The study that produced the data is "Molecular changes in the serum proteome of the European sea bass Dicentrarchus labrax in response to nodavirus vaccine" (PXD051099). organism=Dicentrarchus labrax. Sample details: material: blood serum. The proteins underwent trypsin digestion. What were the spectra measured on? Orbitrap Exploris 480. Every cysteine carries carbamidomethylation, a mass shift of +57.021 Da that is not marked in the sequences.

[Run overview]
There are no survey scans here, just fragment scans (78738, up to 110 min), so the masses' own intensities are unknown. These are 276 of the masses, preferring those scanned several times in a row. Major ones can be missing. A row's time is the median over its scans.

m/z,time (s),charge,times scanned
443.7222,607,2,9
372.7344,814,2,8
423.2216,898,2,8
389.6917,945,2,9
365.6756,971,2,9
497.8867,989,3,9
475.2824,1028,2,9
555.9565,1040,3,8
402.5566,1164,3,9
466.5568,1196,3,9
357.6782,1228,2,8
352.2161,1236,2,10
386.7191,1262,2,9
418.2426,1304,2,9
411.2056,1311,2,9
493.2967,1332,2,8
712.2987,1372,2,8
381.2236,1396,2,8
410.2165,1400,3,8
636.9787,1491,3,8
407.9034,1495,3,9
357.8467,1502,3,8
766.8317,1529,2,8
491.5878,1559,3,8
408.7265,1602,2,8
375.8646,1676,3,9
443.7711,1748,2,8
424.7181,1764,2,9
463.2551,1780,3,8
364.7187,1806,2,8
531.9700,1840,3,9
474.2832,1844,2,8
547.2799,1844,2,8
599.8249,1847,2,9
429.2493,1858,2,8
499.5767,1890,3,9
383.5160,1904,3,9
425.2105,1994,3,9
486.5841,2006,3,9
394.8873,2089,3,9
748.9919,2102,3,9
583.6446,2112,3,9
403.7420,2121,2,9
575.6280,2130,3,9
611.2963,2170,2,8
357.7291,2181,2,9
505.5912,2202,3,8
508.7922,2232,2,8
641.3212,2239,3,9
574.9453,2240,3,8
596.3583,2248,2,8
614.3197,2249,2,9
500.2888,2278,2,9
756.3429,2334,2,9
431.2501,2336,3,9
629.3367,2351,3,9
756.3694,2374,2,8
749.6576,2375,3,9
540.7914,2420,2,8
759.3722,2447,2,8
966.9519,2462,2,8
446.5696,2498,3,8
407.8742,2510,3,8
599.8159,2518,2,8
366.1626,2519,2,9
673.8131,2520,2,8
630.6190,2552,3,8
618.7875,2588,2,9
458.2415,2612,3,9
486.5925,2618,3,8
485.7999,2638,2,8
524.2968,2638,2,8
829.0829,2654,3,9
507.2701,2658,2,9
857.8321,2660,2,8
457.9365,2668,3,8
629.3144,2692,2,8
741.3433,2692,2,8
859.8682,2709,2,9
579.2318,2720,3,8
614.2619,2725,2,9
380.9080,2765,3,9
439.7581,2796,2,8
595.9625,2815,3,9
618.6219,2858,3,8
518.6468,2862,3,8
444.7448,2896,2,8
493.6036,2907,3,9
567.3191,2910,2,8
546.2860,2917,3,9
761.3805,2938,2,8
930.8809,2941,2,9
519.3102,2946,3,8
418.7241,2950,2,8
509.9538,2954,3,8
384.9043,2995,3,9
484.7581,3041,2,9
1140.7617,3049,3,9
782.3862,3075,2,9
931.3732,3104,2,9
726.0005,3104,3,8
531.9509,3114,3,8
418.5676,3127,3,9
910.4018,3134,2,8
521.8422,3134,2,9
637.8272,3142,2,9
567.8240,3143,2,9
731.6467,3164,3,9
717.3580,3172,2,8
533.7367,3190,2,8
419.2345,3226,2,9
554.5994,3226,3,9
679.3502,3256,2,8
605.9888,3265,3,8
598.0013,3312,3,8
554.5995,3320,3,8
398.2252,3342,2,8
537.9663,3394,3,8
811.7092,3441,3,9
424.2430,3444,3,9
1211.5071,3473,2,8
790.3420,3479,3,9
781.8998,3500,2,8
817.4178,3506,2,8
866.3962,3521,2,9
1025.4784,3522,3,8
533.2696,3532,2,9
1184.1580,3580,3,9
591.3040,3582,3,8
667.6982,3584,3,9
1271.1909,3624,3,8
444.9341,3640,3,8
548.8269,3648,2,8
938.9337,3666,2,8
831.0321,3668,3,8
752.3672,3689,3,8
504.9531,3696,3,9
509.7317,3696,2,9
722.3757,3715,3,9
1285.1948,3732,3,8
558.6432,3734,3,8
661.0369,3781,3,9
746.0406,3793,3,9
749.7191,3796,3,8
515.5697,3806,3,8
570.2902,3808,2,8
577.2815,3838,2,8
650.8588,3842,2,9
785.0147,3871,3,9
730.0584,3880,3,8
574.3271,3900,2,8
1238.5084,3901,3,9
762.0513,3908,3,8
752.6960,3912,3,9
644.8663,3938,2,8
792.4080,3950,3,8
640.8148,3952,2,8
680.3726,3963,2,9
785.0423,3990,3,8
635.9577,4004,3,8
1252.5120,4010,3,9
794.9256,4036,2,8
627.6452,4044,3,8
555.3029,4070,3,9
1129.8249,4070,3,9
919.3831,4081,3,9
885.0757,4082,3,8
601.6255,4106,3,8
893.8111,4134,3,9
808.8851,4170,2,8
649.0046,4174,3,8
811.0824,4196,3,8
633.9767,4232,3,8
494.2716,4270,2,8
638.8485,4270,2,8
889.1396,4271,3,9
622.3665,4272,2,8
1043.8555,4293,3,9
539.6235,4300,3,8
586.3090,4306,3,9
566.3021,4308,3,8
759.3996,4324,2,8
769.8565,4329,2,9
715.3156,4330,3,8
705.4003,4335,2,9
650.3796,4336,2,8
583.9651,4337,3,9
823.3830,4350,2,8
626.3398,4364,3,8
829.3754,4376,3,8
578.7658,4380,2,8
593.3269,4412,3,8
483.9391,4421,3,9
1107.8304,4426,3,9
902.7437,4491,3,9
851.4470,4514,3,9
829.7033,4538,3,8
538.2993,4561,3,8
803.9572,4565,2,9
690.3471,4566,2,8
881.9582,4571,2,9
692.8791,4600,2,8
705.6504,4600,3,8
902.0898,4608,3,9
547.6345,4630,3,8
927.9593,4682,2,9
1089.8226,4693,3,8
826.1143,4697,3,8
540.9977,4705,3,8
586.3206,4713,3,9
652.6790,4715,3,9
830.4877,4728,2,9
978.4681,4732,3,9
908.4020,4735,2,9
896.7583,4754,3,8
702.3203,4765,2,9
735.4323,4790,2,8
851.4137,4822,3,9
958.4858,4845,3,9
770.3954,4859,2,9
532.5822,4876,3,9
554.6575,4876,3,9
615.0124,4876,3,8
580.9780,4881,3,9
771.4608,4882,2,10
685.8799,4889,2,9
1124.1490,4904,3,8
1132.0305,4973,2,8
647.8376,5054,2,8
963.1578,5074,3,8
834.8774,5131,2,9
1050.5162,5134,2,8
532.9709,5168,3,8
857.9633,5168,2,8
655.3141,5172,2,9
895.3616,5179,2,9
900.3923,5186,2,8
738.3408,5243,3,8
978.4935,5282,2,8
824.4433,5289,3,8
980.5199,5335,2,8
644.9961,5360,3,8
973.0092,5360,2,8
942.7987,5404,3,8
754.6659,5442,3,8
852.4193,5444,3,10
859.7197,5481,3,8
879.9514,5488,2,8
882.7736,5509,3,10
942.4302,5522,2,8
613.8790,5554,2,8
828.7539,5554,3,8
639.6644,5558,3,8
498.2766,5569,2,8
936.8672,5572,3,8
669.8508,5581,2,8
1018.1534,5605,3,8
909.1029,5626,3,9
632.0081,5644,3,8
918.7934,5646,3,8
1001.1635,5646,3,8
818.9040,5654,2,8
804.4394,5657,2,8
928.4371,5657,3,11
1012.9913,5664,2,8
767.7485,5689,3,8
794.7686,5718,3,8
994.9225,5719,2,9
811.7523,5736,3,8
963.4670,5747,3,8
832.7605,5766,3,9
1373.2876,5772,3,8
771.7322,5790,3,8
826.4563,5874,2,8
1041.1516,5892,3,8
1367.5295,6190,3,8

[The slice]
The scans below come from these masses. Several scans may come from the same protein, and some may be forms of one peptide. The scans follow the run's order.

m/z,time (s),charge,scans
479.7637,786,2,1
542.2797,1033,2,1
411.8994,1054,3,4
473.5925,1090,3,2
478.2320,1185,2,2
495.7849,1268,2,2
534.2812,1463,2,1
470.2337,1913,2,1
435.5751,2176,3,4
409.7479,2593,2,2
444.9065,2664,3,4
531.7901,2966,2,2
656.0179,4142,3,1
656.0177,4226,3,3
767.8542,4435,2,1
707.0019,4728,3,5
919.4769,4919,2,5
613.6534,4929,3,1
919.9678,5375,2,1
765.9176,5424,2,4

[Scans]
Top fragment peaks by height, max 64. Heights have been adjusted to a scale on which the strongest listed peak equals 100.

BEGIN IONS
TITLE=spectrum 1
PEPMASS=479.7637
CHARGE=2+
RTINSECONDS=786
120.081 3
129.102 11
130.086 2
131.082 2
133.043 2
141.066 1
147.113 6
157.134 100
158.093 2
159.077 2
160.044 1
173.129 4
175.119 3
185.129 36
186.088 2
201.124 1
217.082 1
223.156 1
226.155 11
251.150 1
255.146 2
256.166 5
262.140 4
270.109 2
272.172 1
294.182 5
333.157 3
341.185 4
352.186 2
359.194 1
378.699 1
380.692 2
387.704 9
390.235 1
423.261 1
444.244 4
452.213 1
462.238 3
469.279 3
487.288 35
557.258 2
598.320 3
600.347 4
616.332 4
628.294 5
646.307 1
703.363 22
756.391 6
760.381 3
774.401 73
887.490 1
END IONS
ID: AIASEPKDK - secure
Protein: VWFA domain-containing protein (A0A8P4KMT6)
Assignments:
- y(1)-18, 129.102
- y(1)-17, 130.086
- internal-AS-28, 131.082
- internal-AS-18, 141.066
- y(1), 147.113
- a(2), 157.134
- internal-AS, 159.077
- b(2), 185.129
- internal-SE, 217.082
- internal-PK, 226.155
- b(3), 256.166
- y(2), 262.140
- internal-PKD, 341.185
- y(6)^2, 352.186
- y(7)-18^2, 378.699
- y(7)^2, 387.704
- y(3), 390.235
- y(8)^2, 444.244
- y(4)-18, 469.279
- y(4), 487.288
- y(5)-18, 598.320
- y(5), 616.332
- y(6), 703.363
- y(7)-18, 756.391
- y(7), 774.401
- y(8), 887.490

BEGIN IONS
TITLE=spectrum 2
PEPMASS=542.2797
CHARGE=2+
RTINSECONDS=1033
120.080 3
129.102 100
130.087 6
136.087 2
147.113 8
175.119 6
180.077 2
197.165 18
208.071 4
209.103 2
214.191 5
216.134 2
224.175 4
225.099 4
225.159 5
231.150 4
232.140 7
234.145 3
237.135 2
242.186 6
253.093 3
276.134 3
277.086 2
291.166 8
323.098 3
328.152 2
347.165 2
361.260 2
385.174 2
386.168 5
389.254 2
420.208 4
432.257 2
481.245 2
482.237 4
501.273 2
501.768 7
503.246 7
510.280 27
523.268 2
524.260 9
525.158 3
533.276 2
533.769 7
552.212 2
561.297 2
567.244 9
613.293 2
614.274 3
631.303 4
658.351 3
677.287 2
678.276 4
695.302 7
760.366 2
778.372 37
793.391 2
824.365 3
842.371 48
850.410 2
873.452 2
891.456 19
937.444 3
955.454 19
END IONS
ID: KIFQM[Oxidation]EGSK - secure
Protein: VWFA domain-containing protein (A0A8P4KMT6)
Assignments:
- imm(F), 120.080
- y(1)-18, 129.102
- y(1)-17, 130.087
- y(1), 147.113
- a(2), 214.191
- y(2)-18, 216.134
- b(2)-18, 224.175
- b(2)-17, 225.159
- y(2), 234.145
- b(2), 242.186
- y(3), 291.166
- a(3), 361.260
- b(3), 389.254
- y(4), 420.208
- y(5)-64, 503.246
- p-64^2, 510.280
- p-18^2, 533.276
- p-17^2, 533.769
- internal-FQM[Oxidation]E, 552.212
- y(5), 567.244
- y(6)-64, 631.303
- y(6)-18, 677.287
- y(6)-17, 678.276
- y(6), 695.302
- y(7)-64, 778.372
- b(6), 793.391
- y(7)-18, 824.365
- y(7), 842.371
- b(7), 850.410
- y(8)-64, 891.456
- b(8), 937.444
- y(8), 955.454

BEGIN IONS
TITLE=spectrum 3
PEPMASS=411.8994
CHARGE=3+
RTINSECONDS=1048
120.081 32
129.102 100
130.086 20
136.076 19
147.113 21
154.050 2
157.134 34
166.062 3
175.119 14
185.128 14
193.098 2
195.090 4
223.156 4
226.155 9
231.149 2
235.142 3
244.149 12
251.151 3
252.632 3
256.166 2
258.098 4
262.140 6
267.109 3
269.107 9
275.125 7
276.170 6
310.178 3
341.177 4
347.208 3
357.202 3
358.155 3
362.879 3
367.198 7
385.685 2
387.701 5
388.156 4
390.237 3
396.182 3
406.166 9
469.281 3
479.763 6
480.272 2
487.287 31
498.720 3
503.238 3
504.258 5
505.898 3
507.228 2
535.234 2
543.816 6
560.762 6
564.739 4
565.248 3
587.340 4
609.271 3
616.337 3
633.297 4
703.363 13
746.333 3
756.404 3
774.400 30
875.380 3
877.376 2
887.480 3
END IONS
Relative to scan 1, this peptide measures about 275.16 Da heavier. Shared peaks include scan 1's y(2), y(3), y(4), y(5), y(6), y(7), y(7)^2 and y(8).
ID: FKAIASEPKDK - secure
Protein: VWFA domain-containing protein (A0A8P4KMT6)
Assignments:
- imm(F), 120.081
- y(1)-18, 129.102
- y(1)-17, 130.086
- y(1), 147.113
- y(4)-18^2, 235.142
- y(4)^2, 244.149
- internal-AIA, 256.166
- y(2), 262.140
- b(2), 276.170
- b(3), 347.208
- y(10)^3, 362.879
- y(7)^2, 387.701
- y(3), 390.237
- y(4)-18, 469.281
- y(9)^2, 479.763
- y(4), 487.287
- y(10)^2, 543.816
- y(5), 616.337
- y(6), 703.363
- y(7)-18, 756.404
- y(7), 774.400
- y(8), 887.480

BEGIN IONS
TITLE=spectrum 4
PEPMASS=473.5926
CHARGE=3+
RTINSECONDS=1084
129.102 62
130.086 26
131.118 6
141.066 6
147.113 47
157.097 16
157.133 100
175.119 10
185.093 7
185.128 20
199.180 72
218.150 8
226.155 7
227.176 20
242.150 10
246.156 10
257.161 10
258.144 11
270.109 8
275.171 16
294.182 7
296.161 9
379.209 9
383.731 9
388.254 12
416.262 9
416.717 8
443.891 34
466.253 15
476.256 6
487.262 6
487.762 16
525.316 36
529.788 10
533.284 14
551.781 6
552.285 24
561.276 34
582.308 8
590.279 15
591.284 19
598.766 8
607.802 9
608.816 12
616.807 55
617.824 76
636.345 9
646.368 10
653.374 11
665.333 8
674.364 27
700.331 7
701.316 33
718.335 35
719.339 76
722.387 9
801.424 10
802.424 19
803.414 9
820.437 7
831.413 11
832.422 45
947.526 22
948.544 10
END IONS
Relative to scan 1, the neutral mass is about 460.24 Da heavier. Recurring here: scan 1's b(2) and y(1). Moved by the same mass, divided by the ion's charge: that scan's y(2) to 722.387 (y(6) here), y(4) to 947.526 (y(8) here), y(6)^2 to 582.308 (y(10)^2 here), y(7)^2 to 617.824 (y(11)^2 here), y(8)^2 to 674.364 (y(12)^2 here).
ID: AIASEPKDKNAFK - secure
Protein: VWFA domain-containing protein (A0A8P4KMT6)
Assignments:
- y(1)-18, 129.102
- y(1)-17, 130.086
- y(1), 147.113
- a(2), 157.133
- b(2), 185.128
- y(2), 294.182
- y(9)-18^2, 529.788
- y(10)^2, 582.308
- y(11)-18^2, 608.816
- y(11)^2, 617.824
- y(12)^2, 674.364
- y(6), 722.387
- y(8), 947.526

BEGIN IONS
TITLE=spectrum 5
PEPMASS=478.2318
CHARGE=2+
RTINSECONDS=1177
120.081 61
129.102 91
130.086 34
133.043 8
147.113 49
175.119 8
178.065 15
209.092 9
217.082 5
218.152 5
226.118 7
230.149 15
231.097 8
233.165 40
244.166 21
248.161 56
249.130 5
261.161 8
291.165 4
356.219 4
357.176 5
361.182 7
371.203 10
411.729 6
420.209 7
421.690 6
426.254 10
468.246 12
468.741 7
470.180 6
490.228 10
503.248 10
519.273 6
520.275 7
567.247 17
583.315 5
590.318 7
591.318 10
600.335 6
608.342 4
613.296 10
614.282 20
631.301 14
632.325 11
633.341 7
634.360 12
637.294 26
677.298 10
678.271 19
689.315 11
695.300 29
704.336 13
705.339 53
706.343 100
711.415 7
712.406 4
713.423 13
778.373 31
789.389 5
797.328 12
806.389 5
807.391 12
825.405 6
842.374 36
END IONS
Compared with scan 2, this peptide measures about 128.10 Da lighter. Shared peaks include scan 2's y(1), y(3), y(4), y(5), y(6) and y(7). Moved by the same mass: scan 2's b(3) to 261.161 (b(2) here).
ID: IFQM[Oxidation]EGSK - secure
Protein: VWFA domain-containing protein (A0A8P4KMT6)
Assignments:
- imm(F), 120.081
- y(1)-18, 129.102
- y(1)-17, 130.086
- y(1), 147.113
- a(2), 233.165
- b(2), 261.161
- y(3), 291.165
- y(4), 420.209
- y(7)^2, 421.690
- y(5)-64, 503.248
- y(5), 567.247
- y(6)-18, 677.298
- y(6)-17, 678.271
- y(6), 695.300
- y(7)-64, 778.373
- y(7), 842.374

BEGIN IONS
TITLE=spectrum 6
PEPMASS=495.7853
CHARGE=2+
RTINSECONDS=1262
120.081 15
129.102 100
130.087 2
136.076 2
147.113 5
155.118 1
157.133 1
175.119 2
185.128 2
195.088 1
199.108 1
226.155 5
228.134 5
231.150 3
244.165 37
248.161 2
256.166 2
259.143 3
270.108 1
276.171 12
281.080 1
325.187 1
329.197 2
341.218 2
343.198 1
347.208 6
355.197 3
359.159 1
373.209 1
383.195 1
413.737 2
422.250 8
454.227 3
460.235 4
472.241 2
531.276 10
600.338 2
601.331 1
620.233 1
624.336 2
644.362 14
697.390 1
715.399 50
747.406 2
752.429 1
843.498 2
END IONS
Against scan 3, the neutral mass is about 243.12 Da lighter. Recurring here: that scan's b(2), b(3) and y(1). Shifted by that mass, divided by the ion's charge: that scan's y(4) to 244.165 (y(2) here), y(5) to 373.209 (y(3) here), y(7) to 531.276 (y(5) here), y(8) to 644.362 (y(6) here), y(10)^2 to 422.250 (y(8)^2 here).
ID: FKAIASEPK - secure
Protein: VWFA domain-containing protein (A0A8P4KMT6)
Assignments:
- imm(F), 120.081
- y(1)-18, 129.102
- y(1)-17, 130.087
- y(1), 147.113
- internal-AI-28, 157.133
- internal-AI, 185.128
- y(2)-18, 226.155
- y(2), 244.165
- internal-AIA, 256.166
- b(2)-17, 259.143
- b(2), 276.171
- b(3)-18, 329.197
- internal-AIAS, 343.198
- b(3), 347.208
- y(3)-18, 355.197
- y(3), 373.209
- y(8)-17^2, 413.737
- y(8)^2, 422.250
- y(5), 531.276
- b(6)-17, 601.331
- y(6), 644.362
- y(7)-18, 697.390
- y(7), 715.399
- b(7), 747.406
- y(8), 843.498

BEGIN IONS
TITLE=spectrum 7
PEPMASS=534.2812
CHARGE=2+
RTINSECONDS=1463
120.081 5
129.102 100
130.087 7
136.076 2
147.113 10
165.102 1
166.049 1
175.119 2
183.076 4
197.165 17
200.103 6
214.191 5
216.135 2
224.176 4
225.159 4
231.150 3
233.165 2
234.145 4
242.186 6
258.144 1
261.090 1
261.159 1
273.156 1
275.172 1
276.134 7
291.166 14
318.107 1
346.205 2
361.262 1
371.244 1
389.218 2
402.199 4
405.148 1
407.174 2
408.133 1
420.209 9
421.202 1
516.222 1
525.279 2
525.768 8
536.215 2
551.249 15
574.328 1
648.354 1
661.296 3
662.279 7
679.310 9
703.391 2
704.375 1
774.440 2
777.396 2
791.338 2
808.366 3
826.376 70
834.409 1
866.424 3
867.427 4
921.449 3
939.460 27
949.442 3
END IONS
Compared with scan 2, this peptide measures about 16.00 Da lighter. Recurring here: scan 2's b(2), y(1), y(2), y(3) and y(4). Moved by the same mass: scan 2's b(6) to 777.396, b(8) to 921.449, y(5) to 551.249, y(6) to 679.310, y(7) to 826.376.
ID: KIFQMEGSK - secure
Protein: VWFA domain-containing protein (A0A8P4KMT6)
Assignments:
- imm(F), 120.081
- y(1)-18, 129.102
- y(1)-17, 130.087
- y(1), 147.113
- a(2), 214.191
- y(2)-18, 216.135
- b(2)-18, 224.176
- b(2)-17, 225.159
- internal-IF-28, 233.165
- y(2), 234.145
- b(2), 242.186
- internal-ME, 261.090
- internal-IF, 261.159
- y(3)-18, 273.156
- internal-FQ, 276.134
- y(3), 291.166
- a(3), 361.262
- b(3)-18, 371.244
- internal-IFQ, 389.218
- y(4)-18, 402.199
- internal-FQM, 407.174
- y(4), 420.209
- p-18^2, 525.279
- p-17^2, 525.768
- internal-FQME, 536.215
- y(5), 551.249
- b(5), 648.354
- y(6)-18, 661.296
- y(6)-17, 662.279
- y(6), 679.310
- b(6), 777.396
- y(7)-18, 808.366
- y(7), 826.376
- b(8), 921.449
- y(8), 939.460

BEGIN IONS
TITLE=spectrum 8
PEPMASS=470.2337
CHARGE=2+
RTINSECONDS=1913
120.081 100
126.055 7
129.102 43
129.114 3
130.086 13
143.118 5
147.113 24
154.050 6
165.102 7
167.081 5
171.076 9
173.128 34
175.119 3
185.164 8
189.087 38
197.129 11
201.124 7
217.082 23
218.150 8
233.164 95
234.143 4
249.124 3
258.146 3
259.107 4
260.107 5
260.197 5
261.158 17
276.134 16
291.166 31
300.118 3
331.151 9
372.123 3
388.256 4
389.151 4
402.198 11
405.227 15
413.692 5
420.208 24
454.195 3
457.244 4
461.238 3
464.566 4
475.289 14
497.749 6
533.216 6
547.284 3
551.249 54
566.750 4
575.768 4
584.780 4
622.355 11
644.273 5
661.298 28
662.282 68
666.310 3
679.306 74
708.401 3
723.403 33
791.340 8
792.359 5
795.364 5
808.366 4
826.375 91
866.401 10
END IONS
Compared with scan 5, this peptide measures about 16.00 Da lighter. Recurring here: that scan's b(2), y(1), y(3) and y(4). Moved by the same mass, divided by the ion's charge: that scan's y(5) to 551.249, y(6) to 679.306, y(7) to 826.375, y(7)^2 to 413.692.
ID: IFQMEGSK - secure
Protein: VWFA domain-containing protein (A0A8P4KMT6)
Assignments:
- imm(F), 120.081
- y(1)-18, 129.102
- y(1)-17, 130.086
- y(1), 147.113
- a(2), 233.164
- y(2), 234.143
- internal-QM, 260.107
- b(2), 261.158
- internal-FQ, 276.134
- y(3), 291.166
- y(6)-18^2, 331.151
- internal-QME, 389.151
- y(4)-18, 402.198
- y(7)^2, 413.692
- y(4), 420.208
- y(5), 551.249
- y(6)-18, 661.298
- y(6)-17, 662.282
- y(6), 679.306
- y(7)-18, 808.366
- y(7), 826.375

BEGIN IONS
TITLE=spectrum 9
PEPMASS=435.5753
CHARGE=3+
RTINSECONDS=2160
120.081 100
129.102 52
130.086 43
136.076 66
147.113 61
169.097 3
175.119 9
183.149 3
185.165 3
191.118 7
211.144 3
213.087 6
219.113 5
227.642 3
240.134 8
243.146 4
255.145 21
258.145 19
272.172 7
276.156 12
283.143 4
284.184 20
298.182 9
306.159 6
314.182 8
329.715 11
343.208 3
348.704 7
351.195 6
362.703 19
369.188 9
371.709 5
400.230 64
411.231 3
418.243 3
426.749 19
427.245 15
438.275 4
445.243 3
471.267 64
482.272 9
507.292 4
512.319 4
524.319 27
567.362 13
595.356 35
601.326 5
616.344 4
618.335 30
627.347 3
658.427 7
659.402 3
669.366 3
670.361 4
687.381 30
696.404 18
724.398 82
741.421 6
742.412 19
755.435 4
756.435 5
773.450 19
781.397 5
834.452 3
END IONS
ID: NKAPLYFAGAPR - secure
Protein: VWFA domain-containing protein (A0A8P4KMT6)
Assignments:
- imm(F), 120.081
- imm(Y), 136.076
- internal-AP, 169.097
- y(1), 175.119
- internal-PL-28, 183.149
- internal-FA-28, 191.118
- internal-PL, 211.144
- internal-FA, 219.113
- b(2), 243.146
- y(2)-17, 255.145
- y(2), 272.172
- b(3), 314.182
- y(3), 343.208
- y(4), 400.230
- b(4), 411.231
- internal-APLY, 445.243
- y(5), 471.267
- b(5)-17, 507.292
- b(5), 524.319
- y(6), 618.335
- b(6)-18, 669.366
- b(6)-17, 670.361
- b(6), 687.381
- y(7), 781.397
- b(7), 834.452

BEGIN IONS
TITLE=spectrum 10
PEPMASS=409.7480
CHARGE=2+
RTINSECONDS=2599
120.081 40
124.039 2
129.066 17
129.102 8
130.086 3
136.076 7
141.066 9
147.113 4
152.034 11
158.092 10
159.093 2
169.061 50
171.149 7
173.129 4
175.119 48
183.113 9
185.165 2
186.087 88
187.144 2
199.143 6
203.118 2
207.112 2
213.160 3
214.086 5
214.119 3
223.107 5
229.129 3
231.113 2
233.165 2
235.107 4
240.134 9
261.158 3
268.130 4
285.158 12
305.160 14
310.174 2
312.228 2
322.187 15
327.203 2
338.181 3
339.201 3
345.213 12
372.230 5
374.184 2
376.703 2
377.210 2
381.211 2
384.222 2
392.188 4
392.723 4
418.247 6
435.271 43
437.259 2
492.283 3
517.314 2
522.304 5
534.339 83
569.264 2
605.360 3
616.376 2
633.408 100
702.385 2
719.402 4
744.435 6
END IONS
ID: GQVVLFR - secure
Protein: VWFA domain-containing protein (A0A8P4KMT6)
Assignments:
- imm(F), 120.081
- a(2), 158.092
- b(2)-17, 169.061
- internal-VV-28, 171.149
- y(1), 175.119
- internal-VL-28, 185.165
- b(2), 186.087
- internal-VV, 199.143
- internal-VL, 213.160
- internal-LF-28, 233.165
- internal-LF, 261.158
- b(3)-17, 268.130
- b(3), 285.158
- y(2)-17, 305.160
- internal-VVL, 312.228
- y(2), 322.187
- internal-QVV, 327.203
- b(4), 384.222
- y(3)-17, 418.247
- y(3), 435.271
- y(4)-17, 517.314
- y(4), 534.339
- y(5)-17, 616.376
- y(5), 633.408
- y(6)-17, 744.435

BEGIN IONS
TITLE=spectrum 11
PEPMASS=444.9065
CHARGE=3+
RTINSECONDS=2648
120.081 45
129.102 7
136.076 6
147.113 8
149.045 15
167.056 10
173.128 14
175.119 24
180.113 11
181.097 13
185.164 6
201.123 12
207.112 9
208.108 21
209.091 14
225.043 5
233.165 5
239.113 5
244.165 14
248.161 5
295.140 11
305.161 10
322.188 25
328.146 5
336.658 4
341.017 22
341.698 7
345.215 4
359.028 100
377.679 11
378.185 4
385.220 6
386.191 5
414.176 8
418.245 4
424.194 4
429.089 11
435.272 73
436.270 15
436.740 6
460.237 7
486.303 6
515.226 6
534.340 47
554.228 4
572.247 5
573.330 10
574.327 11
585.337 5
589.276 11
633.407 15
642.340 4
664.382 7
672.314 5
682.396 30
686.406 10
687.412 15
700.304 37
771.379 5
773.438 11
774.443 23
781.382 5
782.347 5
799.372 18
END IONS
Relative to scan 10, this peptide measures about 514.22 Da heavier. The peaks in common include scan 10's y(1), y(2), y(3), y(4) and y(5). Shifted by that mass: scan 10's b(2) to 700.304 (b(6) here), b(3) to 799.372 (b(7) here).
ID: FEHTGQVVLFR - secure
Protein: VWFA domain-containing protein (A0A8P4KMT6)
Assignments:
- imm(F), 120.081
- y(1), 175.119
- y(2)-17, 305.161
- y(2), 322.188
- b(3), 414.176
- y(3)-17, 418.245
- internal-HTGQ, 424.194
- y(3), 435.272
- b(4), 515.226
- y(4), 534.340
- b(5), 572.247
- y(5), 633.407
- a(6), 672.314
- b(6), 700.304
- a(7), 771.379
- b(7)-17, 782.347
- b(7), 799.372

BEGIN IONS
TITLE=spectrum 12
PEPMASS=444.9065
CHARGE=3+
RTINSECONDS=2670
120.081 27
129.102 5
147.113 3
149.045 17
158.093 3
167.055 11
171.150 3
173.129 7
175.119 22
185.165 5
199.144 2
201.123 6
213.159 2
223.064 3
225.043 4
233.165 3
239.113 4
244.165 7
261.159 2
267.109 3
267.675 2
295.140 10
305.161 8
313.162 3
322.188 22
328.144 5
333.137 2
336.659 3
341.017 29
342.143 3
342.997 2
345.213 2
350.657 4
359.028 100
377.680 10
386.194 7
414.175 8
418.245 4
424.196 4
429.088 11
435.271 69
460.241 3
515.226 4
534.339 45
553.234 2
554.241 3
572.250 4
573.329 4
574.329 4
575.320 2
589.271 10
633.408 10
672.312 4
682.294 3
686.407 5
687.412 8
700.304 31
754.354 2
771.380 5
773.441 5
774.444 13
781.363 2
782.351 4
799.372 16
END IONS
Same precursor as scan 11 and at about the same time. Recurring here: that scan's b(5), b(6), b(7), y(1), y(2), y(3), y(4) and y(5).
ID: FEHTGQVVLFR - secure
Protein: VWFA domain-containing protein (A0A8P4KMT6)
Assignments:
- imm(F), 120.081
- y(1)-17, 158.093
- internal-VV-28, 171.150
- y(1), 175.119
- internal-VL-28, 185.165
- internal-VV, 199.144
- internal-VL, 213.159
- internal-LF-28, 233.165
- internal-HT, 239.113
- internal-LF, 261.159
- internal-EH, 267.109
- y(4)^2, 267.675
- y(2)-17, 305.161
- y(2), 322.188
- b(6)-17^2, 342.143
- b(6)^2, 350.657
- b(3), 414.175
- y(3)-17, 418.245
- internal-HTGQ, 424.196
- y(3), 435.271
- b(4), 515.226
- y(4), 534.339
- b(5)-18, 554.241
- b(5), 572.250
- y(5), 633.408
- a(6), 672.312
- b(6)-18, 682.294
- b(6), 700.304
- a(7), 771.380
- b(7)-18, 781.363
- b(7)-17, 782.351
- b(7), 799.372

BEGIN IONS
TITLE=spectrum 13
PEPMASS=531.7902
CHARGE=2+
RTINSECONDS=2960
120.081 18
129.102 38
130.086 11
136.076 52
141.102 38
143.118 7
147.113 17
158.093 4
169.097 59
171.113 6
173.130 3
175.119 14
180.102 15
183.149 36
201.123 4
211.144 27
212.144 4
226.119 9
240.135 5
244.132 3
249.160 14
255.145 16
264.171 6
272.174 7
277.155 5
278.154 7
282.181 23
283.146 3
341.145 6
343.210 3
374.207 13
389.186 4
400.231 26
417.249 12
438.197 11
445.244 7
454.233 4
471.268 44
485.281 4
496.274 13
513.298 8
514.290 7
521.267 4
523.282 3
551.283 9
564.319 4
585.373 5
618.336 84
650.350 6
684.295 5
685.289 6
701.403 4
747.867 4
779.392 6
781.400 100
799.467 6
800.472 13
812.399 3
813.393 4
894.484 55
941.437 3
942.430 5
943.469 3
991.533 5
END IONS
Against scan 9, this peptide measures about 242.14 Da lighter. The peaks in common include scan 9's y(1), y(2), y(3), y(4), y(5), y(6) and y(7). Moved by the same mass: scan 9's b(4) to 169.097 (b(2) here), b(5) to 282.181 (b(3) here), b(6) to 445.244 (b(4) here).
ID: APLYFAGAPR - secure
Protein: VWFA domain-containing protein (A0A8P4KMT6)
Assignments:
- imm(F), 120.081
- imm(Y), 136.076
- a(2), 141.102
- y(1)-17, 158.093
- b(2), 169.097
- y(1), 175.119
- internal-PL-28, 183.149
- internal-PL, 211.144
- internal-GAP, 226.119
- internal-LY-28, 249.160
- y(2)-17, 255.145
- b(3)-18, 264.171
- y(2), 272.174
- internal-LY, 277.155
- b(3), 282.181
- y(3), 343.210
- internal-PLY, 374.207
- y(4), 400.231
- a(4), 417.249
- b(4), 445.244
- y(5), 471.268
- y(9)^2, 496.274
- p-17^2, 523.282
- y(6), 618.336
- y(7), 781.400
- y(8), 894.484
- y(9), 991.533

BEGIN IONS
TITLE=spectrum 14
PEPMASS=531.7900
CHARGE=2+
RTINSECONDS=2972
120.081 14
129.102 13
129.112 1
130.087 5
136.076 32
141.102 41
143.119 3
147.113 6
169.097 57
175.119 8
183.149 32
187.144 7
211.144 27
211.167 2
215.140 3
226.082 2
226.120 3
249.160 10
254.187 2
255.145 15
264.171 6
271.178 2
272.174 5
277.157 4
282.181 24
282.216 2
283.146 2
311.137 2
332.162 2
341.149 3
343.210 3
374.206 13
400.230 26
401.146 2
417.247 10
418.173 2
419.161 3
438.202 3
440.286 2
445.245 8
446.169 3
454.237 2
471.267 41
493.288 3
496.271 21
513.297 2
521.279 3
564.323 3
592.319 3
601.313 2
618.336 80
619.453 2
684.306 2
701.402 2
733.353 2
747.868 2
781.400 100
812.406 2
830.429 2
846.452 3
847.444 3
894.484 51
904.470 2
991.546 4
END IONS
The same precursor as scan 13 and at about the same time. Recurring here: that scan's y(2), y(3), y(4), y(5), y(6), y(7), y(8) and y(9)^2.
ID: APLYFAGAPR - secure
Protein: VWFA domain-containing protein (A0A8P4KMT6)
Assignments:
- imm(F), 120.081
- imm(R), 129.112
- imm(Y), 136.076
- a(2), 141.102
- b(2), 169.097
- y(1), 175.119
- internal-PL-28, 183.149
- internal-PL, 211.144
- internal-GAP, 226.120
- internal-LY-28, 249.160
- a(3), 254.187
- y(2)-17, 255.145
- b(3)-18, 264.171
- y(2), 272.174
- internal-LY, 277.157
- b(3), 282.181
- internal-YF-28, 283.146
- internal-YF, 311.137
- y(3), 343.210
- internal-PLY, 374.206
- y(4), 400.230
- a(4), 417.247
- b(4), 445.245
- y(5)-17, 454.237
- y(5), 471.267
- y(9)^2, 496.271
- internal-PLYF, 521.279
- y(6)-17, 601.313
- y(6), 618.336
- y(7), 781.400
- y(8), 894.484

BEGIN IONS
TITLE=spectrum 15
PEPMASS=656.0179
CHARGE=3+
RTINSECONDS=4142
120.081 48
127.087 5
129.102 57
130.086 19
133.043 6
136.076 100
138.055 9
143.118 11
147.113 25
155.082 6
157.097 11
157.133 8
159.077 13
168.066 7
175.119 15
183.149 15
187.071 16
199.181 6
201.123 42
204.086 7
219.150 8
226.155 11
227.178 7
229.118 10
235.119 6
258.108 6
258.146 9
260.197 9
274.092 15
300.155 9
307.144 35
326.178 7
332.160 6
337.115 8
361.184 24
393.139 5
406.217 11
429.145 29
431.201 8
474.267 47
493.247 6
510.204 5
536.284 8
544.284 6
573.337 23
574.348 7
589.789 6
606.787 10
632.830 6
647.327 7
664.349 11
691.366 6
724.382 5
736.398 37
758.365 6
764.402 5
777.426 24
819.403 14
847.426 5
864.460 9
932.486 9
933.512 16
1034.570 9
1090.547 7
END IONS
ID: KIQNYDGLTGVLQNFQK - secure
Protein: VWFA domain-containing protein (A0A8P4KMT6)
Assignments:
- imm(F), 120.081
- y(1)-18, 129.102
- y(1)-17, 130.086
- imm(Y), 136.076
- y(1), 147.113
- y(2)-17, 258.146
- internal-NYD, 393.139
- y(4), 536.284
- y(5)-17, 647.327
- y(5), 664.349
- b(14)-17^2, 764.402
- y(6), 777.426
- b(7), 819.403
- b(8), 932.486
- y(8), 933.512
- y(9), 1034.570
- b(10), 1090.547

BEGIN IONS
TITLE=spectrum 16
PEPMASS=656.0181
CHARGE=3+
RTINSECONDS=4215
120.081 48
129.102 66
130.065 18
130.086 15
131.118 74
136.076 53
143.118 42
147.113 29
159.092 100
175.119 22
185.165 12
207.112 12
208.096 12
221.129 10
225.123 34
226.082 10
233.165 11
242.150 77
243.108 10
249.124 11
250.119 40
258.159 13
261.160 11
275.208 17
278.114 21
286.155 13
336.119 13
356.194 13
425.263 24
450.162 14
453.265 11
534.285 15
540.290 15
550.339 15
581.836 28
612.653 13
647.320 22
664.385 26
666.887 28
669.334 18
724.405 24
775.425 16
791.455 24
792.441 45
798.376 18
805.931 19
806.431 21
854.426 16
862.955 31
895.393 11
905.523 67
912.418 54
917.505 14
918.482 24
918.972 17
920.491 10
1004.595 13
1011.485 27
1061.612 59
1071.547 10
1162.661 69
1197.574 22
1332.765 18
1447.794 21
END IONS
ID: IQNYDGLTGVLQNFQKK - secure
Protein: VWFA domain-containing protein (A0A8P4KMT6)
Assignments:
- imm(F), 120.081
- y(1)-18, 129.102
- y(1)-17, 130.086
- imm(Y), 136.076
- y(1), 147.113
- b(2)-17, 225.123
- b(2), 242.150
- internal-QN, 243.108
- internal-NY-28, 250.119
- y(2), 275.208
- internal-NY, 278.114
- internal-YDG, 336.119
- b(3), 356.194
- internal-NYDG, 450.162
- y(7)^2, 453.265
- y(4), 550.339
- y(10)^2, 581.836
- y(5), 664.385
- y(12)^2, 666.887
- y(13)^2, 724.405
- y(6), 792.441
- y(14)^2, 805.931
- y(14)^2 13C, 806.431
- y(15)^2, 862.955
- y(7), 905.523
- y(8), 1004.595
- y(9), 1061.612
- y(10), 1162.661
- y(12), 1332.765
- y(13), 1447.794

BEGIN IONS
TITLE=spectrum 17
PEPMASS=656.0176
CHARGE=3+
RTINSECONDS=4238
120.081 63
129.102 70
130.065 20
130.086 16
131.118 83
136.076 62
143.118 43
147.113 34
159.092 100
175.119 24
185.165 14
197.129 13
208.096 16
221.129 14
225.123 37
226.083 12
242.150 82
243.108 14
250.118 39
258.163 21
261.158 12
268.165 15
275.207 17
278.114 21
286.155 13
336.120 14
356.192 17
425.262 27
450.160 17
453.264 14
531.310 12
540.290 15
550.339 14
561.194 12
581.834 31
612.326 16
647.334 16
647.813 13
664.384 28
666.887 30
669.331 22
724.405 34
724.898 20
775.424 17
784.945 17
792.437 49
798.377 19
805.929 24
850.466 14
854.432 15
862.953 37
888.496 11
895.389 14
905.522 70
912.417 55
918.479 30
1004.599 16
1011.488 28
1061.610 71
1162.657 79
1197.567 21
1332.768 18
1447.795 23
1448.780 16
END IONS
The same precursor as scan 16 and at about the same time. Shared peaks include that scan's y(10), y(10)^2, y(12), y(12)^2, y(13), y(13)^2, y(14)^2 and y(15)^2.
ID: IQNYDGLTGVLQNFQKK - secure
Protein: VWFA domain-containing protein (A0A8P4KMT6)
Assignments:
- imm(F), 120.081
- y(1)-18, 129.102
- y(1)-17, 130.086
- imm(Y), 136.076
- y(1), 147.113
- b(2)-17, 225.123
- b(2), 242.150
- internal-QN, 243.108
- internal-NY-28, 250.118
- y(2), 275.207
- internal-NY, 278.114
- internal-YDG, 336.120
- b(3), 356.192
- internal-NYDG, 450.160
- y(7)^2, 453.264
- y(9)^2, 531.310
- y(4), 550.339
- y(10)^2, 581.834
- y(5), 664.384
- y(12)^2, 666.887
- y(13)^2, 724.405
- y(6), 792.437
- y(14)^2, 805.929
- y(15)-17^2, 854.432
- y(15)^2, 862.953
- y(7)-17, 888.496
- y(7), 905.522
- y(16)-17^2, 918.479
- y(8), 1004.599
- y(9), 1061.610
- y(10), 1162.657
- y(12), 1332.768
- y(13), 1447.795

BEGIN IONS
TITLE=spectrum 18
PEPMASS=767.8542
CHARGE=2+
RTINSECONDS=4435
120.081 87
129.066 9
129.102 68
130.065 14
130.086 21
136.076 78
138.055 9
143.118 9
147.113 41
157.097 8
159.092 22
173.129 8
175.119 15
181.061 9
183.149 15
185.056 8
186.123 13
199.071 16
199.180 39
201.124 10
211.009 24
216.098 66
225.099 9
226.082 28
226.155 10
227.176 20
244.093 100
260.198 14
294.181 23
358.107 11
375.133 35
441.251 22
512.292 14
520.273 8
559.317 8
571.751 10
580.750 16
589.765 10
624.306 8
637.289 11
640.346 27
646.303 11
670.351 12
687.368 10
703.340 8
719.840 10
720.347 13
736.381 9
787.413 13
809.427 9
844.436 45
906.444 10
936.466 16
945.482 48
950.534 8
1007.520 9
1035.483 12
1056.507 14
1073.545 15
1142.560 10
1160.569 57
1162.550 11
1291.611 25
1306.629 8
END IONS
ID: NEMSQTGFGAAFFK - secure
Protein: VWFA domain-containing protein (A0A8P4KMT6)
Assignments:
- imm(F), 120.081
- internal-GA, 129.066
- y(1)-18, 129.102
- y(1)-17, 130.086
- y(1), 147.113
- a(2), 216.098
- b(2)-18, 226.082
- b(2), 244.093
- y(2), 294.181
- b(3)-17, 358.107
- b(3), 375.133
- y(3), 441.251
- y(4), 512.292
- y(6), 640.346
- y(12)^2, 646.303
- y(7), 787.413
- y(8), 844.436
- y(9), 945.482
- y(10)-17, 1056.507
- y(10), 1073.545
- y(11)-18, 1142.560
- y(11), 1160.569
- y(12), 1291.611

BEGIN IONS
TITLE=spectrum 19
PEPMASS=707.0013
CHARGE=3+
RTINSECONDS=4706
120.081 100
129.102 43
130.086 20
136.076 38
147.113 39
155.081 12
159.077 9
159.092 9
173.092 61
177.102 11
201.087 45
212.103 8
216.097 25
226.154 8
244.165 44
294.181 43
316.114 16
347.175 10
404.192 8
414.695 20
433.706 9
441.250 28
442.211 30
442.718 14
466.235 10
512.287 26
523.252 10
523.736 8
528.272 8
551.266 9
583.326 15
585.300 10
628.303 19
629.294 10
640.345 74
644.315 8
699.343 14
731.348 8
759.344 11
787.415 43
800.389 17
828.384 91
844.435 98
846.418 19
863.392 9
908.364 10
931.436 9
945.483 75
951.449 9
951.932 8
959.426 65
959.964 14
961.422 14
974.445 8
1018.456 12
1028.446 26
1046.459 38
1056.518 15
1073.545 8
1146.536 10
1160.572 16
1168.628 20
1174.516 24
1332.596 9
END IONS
Against scan 18, the neutral mass is about 584.29 Da heavier. Shared peaks include scan 18's y(3), y(4), y(6), y(7), y(8), y(9), y(10) and y(11). Moved by the same mass: scan 18's b(2) to 828.384 (b(7) here), b(3) to 959.426 (b(8) here).
ID: AEDLRNEMSQTGFGAAFFK - secure
Protein: VWFA domain-containing protein (A0A8P4KMT6)
Assignments:
- imm(F), 120.081
- y(1)-18, 129.102
- y(1)-17, 130.086
- y(1), 147.113
- internal-TG, 159.077
- a(2), 173.092
- b(2), 201.087
- internal-SQ, 216.097
- y(2), 294.181
- b(3), 316.114
- internal-FGAA, 347.175
- b(7)^2, 414.695
- y(3), 441.250
- y(4), 512.287
- b(9)^2, 523.736
- y(10)-18^2, 528.272
- y(5), 583.326
- b(5), 585.300
- y(6), 640.345
- b(6), 699.343
- y(14)-17^2, 759.344
- y(7), 787.415
- a(7), 800.389
- b(7), 828.384
- y(8), 844.435
- a(8), 931.436
- y(9), 945.483
- y(17)-17^2, 951.449
- b(8), 959.426
- y(17)^2, 959.964
- b(9)-18, 1028.446
- b(9), 1046.459
- y(10)-17, 1056.518
- y(10), 1073.545
- y(11), 1160.572
- b(10), 1174.516
- b(12), 1332.596

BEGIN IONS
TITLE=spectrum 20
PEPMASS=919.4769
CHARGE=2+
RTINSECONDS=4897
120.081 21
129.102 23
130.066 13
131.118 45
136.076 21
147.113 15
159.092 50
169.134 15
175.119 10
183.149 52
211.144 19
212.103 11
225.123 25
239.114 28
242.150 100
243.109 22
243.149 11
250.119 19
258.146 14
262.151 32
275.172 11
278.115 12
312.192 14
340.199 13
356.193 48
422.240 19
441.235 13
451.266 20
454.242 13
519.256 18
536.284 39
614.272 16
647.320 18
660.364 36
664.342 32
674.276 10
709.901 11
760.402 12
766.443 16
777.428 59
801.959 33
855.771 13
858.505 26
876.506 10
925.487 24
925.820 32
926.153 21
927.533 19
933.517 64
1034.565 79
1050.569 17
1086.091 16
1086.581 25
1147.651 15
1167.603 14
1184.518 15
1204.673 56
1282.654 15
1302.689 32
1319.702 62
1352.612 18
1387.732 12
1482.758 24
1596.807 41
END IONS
Compared with scan 17, the neutral mass is about 128.09 Da lighter. Shared peaks include scan 17's b(2), b(3) and y(1). Moved by the same mass: that scan's y(4) to 422.240 (y(3) here), y(5) to 536.284 (y(4) here), y(6) to 664.342 (y(5) here), y(7) to 777.428 (y(6) here), y(9) to 933.517 (y(8) here).
ID: IQNYDGLTGVLQNFQK - secure
Protein: VWFA domain-containing protein (A0A8P4KMT6)
Assignments:
- imm(F), 120.081
- y(1)-18, 129.102
- imm(Y), 136.076
- y(1), 147.113
- b(2)-17, 225.123
- b(2), 242.150
- internal-QN, 243.109
- internal-NY-28, 250.119
- y(2)-17, 258.146
- y(2), 275.172
- internal-NY, 278.115
- b(3), 356.193
- y(3), 422.240
- b(4), 519.256
- y(4), 536.284
- y(5)-17, 647.320
- y(5), 664.342
- b(6)-17, 674.276
- y(6)-17, 760.402
- y(6), 777.428
- y(8), 933.517
- y(9), 1034.565
- y(10), 1147.651
- y(11), 1204.673
- y(12), 1319.702
- y(13), 1482.758
- y(14), 1596.807

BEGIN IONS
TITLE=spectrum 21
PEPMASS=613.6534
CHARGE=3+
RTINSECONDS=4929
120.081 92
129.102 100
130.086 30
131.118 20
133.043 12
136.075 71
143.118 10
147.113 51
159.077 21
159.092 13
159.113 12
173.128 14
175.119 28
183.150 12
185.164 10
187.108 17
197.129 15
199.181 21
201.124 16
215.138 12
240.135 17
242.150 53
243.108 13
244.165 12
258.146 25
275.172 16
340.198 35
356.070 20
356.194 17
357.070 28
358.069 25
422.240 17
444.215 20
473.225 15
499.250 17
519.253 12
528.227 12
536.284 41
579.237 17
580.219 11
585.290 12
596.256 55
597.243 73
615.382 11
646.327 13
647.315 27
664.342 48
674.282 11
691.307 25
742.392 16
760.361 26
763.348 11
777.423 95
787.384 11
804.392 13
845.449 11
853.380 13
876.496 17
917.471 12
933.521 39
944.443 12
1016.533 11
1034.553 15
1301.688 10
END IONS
ID: IQNYDGLTGVLQNFQK as its M+1 isotope - secure
Protein: VWFA domain-containing protein (A0A8P4KMT6)
Assignments:
- imm(F), 120.081
- y(1)-18, 129.102
- y(1)-17, 130.086
- imm(Y), 136.075
- y(1), 147.113
- internal-TG, 159.077
- internal-LT-18, 197.129
- internal-LT, 215.138
- b(2), 242.150
- internal-QN, 243.108
- y(2)-17, 258.146
- y(2), 275.172
- b(3), 356.194
- y(3), 422.240
- b(4), 519.253
- y(4), 536.284
- y(5)-17, 647.315
- y(5), 664.342
- b(6)-17, 674.282
- b(6), 691.307
- y(6), 777.423
- b(7), 804.392
- y(7), 876.496
- y(8), 933.521
- b(9)-18, 944.443
- y(12)-18, 1301.688

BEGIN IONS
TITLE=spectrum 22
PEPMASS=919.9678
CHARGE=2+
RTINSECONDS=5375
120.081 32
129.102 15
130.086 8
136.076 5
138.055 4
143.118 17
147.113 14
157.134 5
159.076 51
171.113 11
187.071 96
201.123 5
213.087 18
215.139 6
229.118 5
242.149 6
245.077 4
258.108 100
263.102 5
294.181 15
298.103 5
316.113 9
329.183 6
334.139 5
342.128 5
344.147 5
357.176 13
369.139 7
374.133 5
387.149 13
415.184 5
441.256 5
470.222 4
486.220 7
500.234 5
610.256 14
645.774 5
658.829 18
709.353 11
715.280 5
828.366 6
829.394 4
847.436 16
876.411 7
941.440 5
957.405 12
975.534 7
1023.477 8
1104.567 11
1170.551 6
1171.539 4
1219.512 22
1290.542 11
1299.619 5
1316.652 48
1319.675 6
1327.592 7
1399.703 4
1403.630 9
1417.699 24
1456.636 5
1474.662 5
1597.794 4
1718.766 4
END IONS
ID: IQN[Deamidated]YDGLTGVLQNFQK - uncertain
Protein: VWFA domain-containing protein (A0A8P4KMT6), if the peptide is right
Assignments:
- imm(F), 120.081
- y(1)-18, 129.102
- y(1)-17, 130.086
- imm(Y), 136.076
- y(1), 147.113
- b(2), 242.149
- a(3), 329.183
- b(3), 357.176
- y(12), 1319.675
- b(13)-18, 1399.703
- b(13), 1417.699
- y(14), 1597.794

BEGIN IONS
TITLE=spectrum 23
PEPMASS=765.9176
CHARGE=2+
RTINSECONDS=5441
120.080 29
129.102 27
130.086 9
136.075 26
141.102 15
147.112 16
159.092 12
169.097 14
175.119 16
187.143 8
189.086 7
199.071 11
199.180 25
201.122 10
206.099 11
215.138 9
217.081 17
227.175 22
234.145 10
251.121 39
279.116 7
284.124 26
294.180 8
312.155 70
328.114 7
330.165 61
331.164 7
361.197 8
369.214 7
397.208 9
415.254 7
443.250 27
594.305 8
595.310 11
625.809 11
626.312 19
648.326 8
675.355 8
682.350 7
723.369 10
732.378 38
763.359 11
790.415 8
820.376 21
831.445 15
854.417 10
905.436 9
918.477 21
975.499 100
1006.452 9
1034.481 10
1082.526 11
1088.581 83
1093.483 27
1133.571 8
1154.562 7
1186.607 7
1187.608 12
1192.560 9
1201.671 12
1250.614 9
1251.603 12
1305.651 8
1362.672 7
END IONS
ID: DTLILGSVGSNIWR - secure
Protein: VWFA domain-containing protein (A0A8P4KMT6)
Assignments:
- imm(W), 159.092
- y(1), 175.119
- internal-TL-28, 187.143
- a(2), 189.086
- b(2)-18, 199.071
- internal-LI-28, 199.180
- internal-TL, 215.138
- b(2), 217.081
- internal-LI, 227.175
- b(3)-18, 312.155
- b(3), 330.165
- y(2), 361.197
- a(4), 415.254
- b(4), 443.250
- y(5), 675.355
- y(6), 732.378
- y(7), 831.445
- y(8), 918.477
- y(9), 975.499
- y(10), 1088.581
- y(11), 1201.671
Likely co-fragmented peptide: MFPADLMQSLM[Oxidation]TK/2 at m/z 764.86, with y(1) 147.112, b(2) 279.116, y(5) 595.310, y(6) 723.369, y(9) 1082.526, y(11) 1250.614

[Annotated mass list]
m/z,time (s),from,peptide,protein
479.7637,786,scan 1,AIASEPKDK,VWFA domain-containing protein (A0A8P4KMT6)
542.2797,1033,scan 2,KIFQM[Oxidation]EGSK,VWFA domain-containing protein (A0A8P4KMT6)
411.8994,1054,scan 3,FKAIASEPKDK,VWFA domain-containing protein (A0A8P4KMT6)
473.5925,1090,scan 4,AIASEPKDKNAFK,VWFA domain-containing protein (A0A8P4KMT6)
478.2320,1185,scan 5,IFQM[Oxidation]EGSK,VWFA domain-containing protein (A0A8P4KMT6)
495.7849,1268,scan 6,FKAIASEPK,VWFA domain-containing protein (A0A8P4KMT6)
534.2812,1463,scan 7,KIFQMEGSK,VWFA domain-containing protein (A0A8P4KMT6)
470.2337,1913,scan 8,IFQMEGSK,VWFA domain-containing protein (A0A8P4KMT6)
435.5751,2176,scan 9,NKAPLYFAGAPR,VWFA domain-containing protein (A0A8P4KMT6)
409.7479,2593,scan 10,GQVVLFR,VWFA domain-containing protein (A0A8P4KMT6)
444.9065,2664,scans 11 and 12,FEHTGQVVLFR,VWFA domain-containing protein (A0A8P4KMT6)
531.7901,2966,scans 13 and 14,APLYFAGAPR,VWFA domain-containing protein (A0A8P4KMT6)
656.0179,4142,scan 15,KIQNYDGLTGVLQNFQK,VWFA domain-containing protein (A0A8P4KMT6)
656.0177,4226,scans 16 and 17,IQNYDGLTGVLQNFQKK,VWFA domain-containing protein (A0A8P4KMT6)
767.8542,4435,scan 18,NEMSQTGFGAAFFK,VWFA domain-containing protein (A0A8P4KMT6)
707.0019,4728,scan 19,AEDLRNEMSQTGFGAAFFK,VWFA domain-containing protein (A0A8P4KMT6)
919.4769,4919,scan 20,IQNYDGLTGVLQNFQK,VWFA domain-containing protein (A0A8P4KMT6)
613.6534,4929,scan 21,IQNYDGLTGVLQNFQK as its M+1 isotope,VWFA domain-containing protein (A0A8P4KMT6)
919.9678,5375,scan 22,IQN[Deamidated]YDGLTGVLQNFQK (only a guess),"VWFA domain-containing protein (A0A8P4KMT6), if the peptide is right"
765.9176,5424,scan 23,DTLILGSVGSNIWR,VWFA domain-containing protein (A0A8P4KMT6)

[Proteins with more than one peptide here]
- Scans 1, 2, 3, 4, 5, 6, 7, 8, 9, 10, 11, 12, 13, 14, 15, 16, 17, 18, 19, 20, 21 and 23: 16 peptides of VWFA domain-containing protein (A0A8P4KMT6). These scans cover residues 302-341, 345-377 and 412-434 of its 819 residues. Scan 22 may belong here too.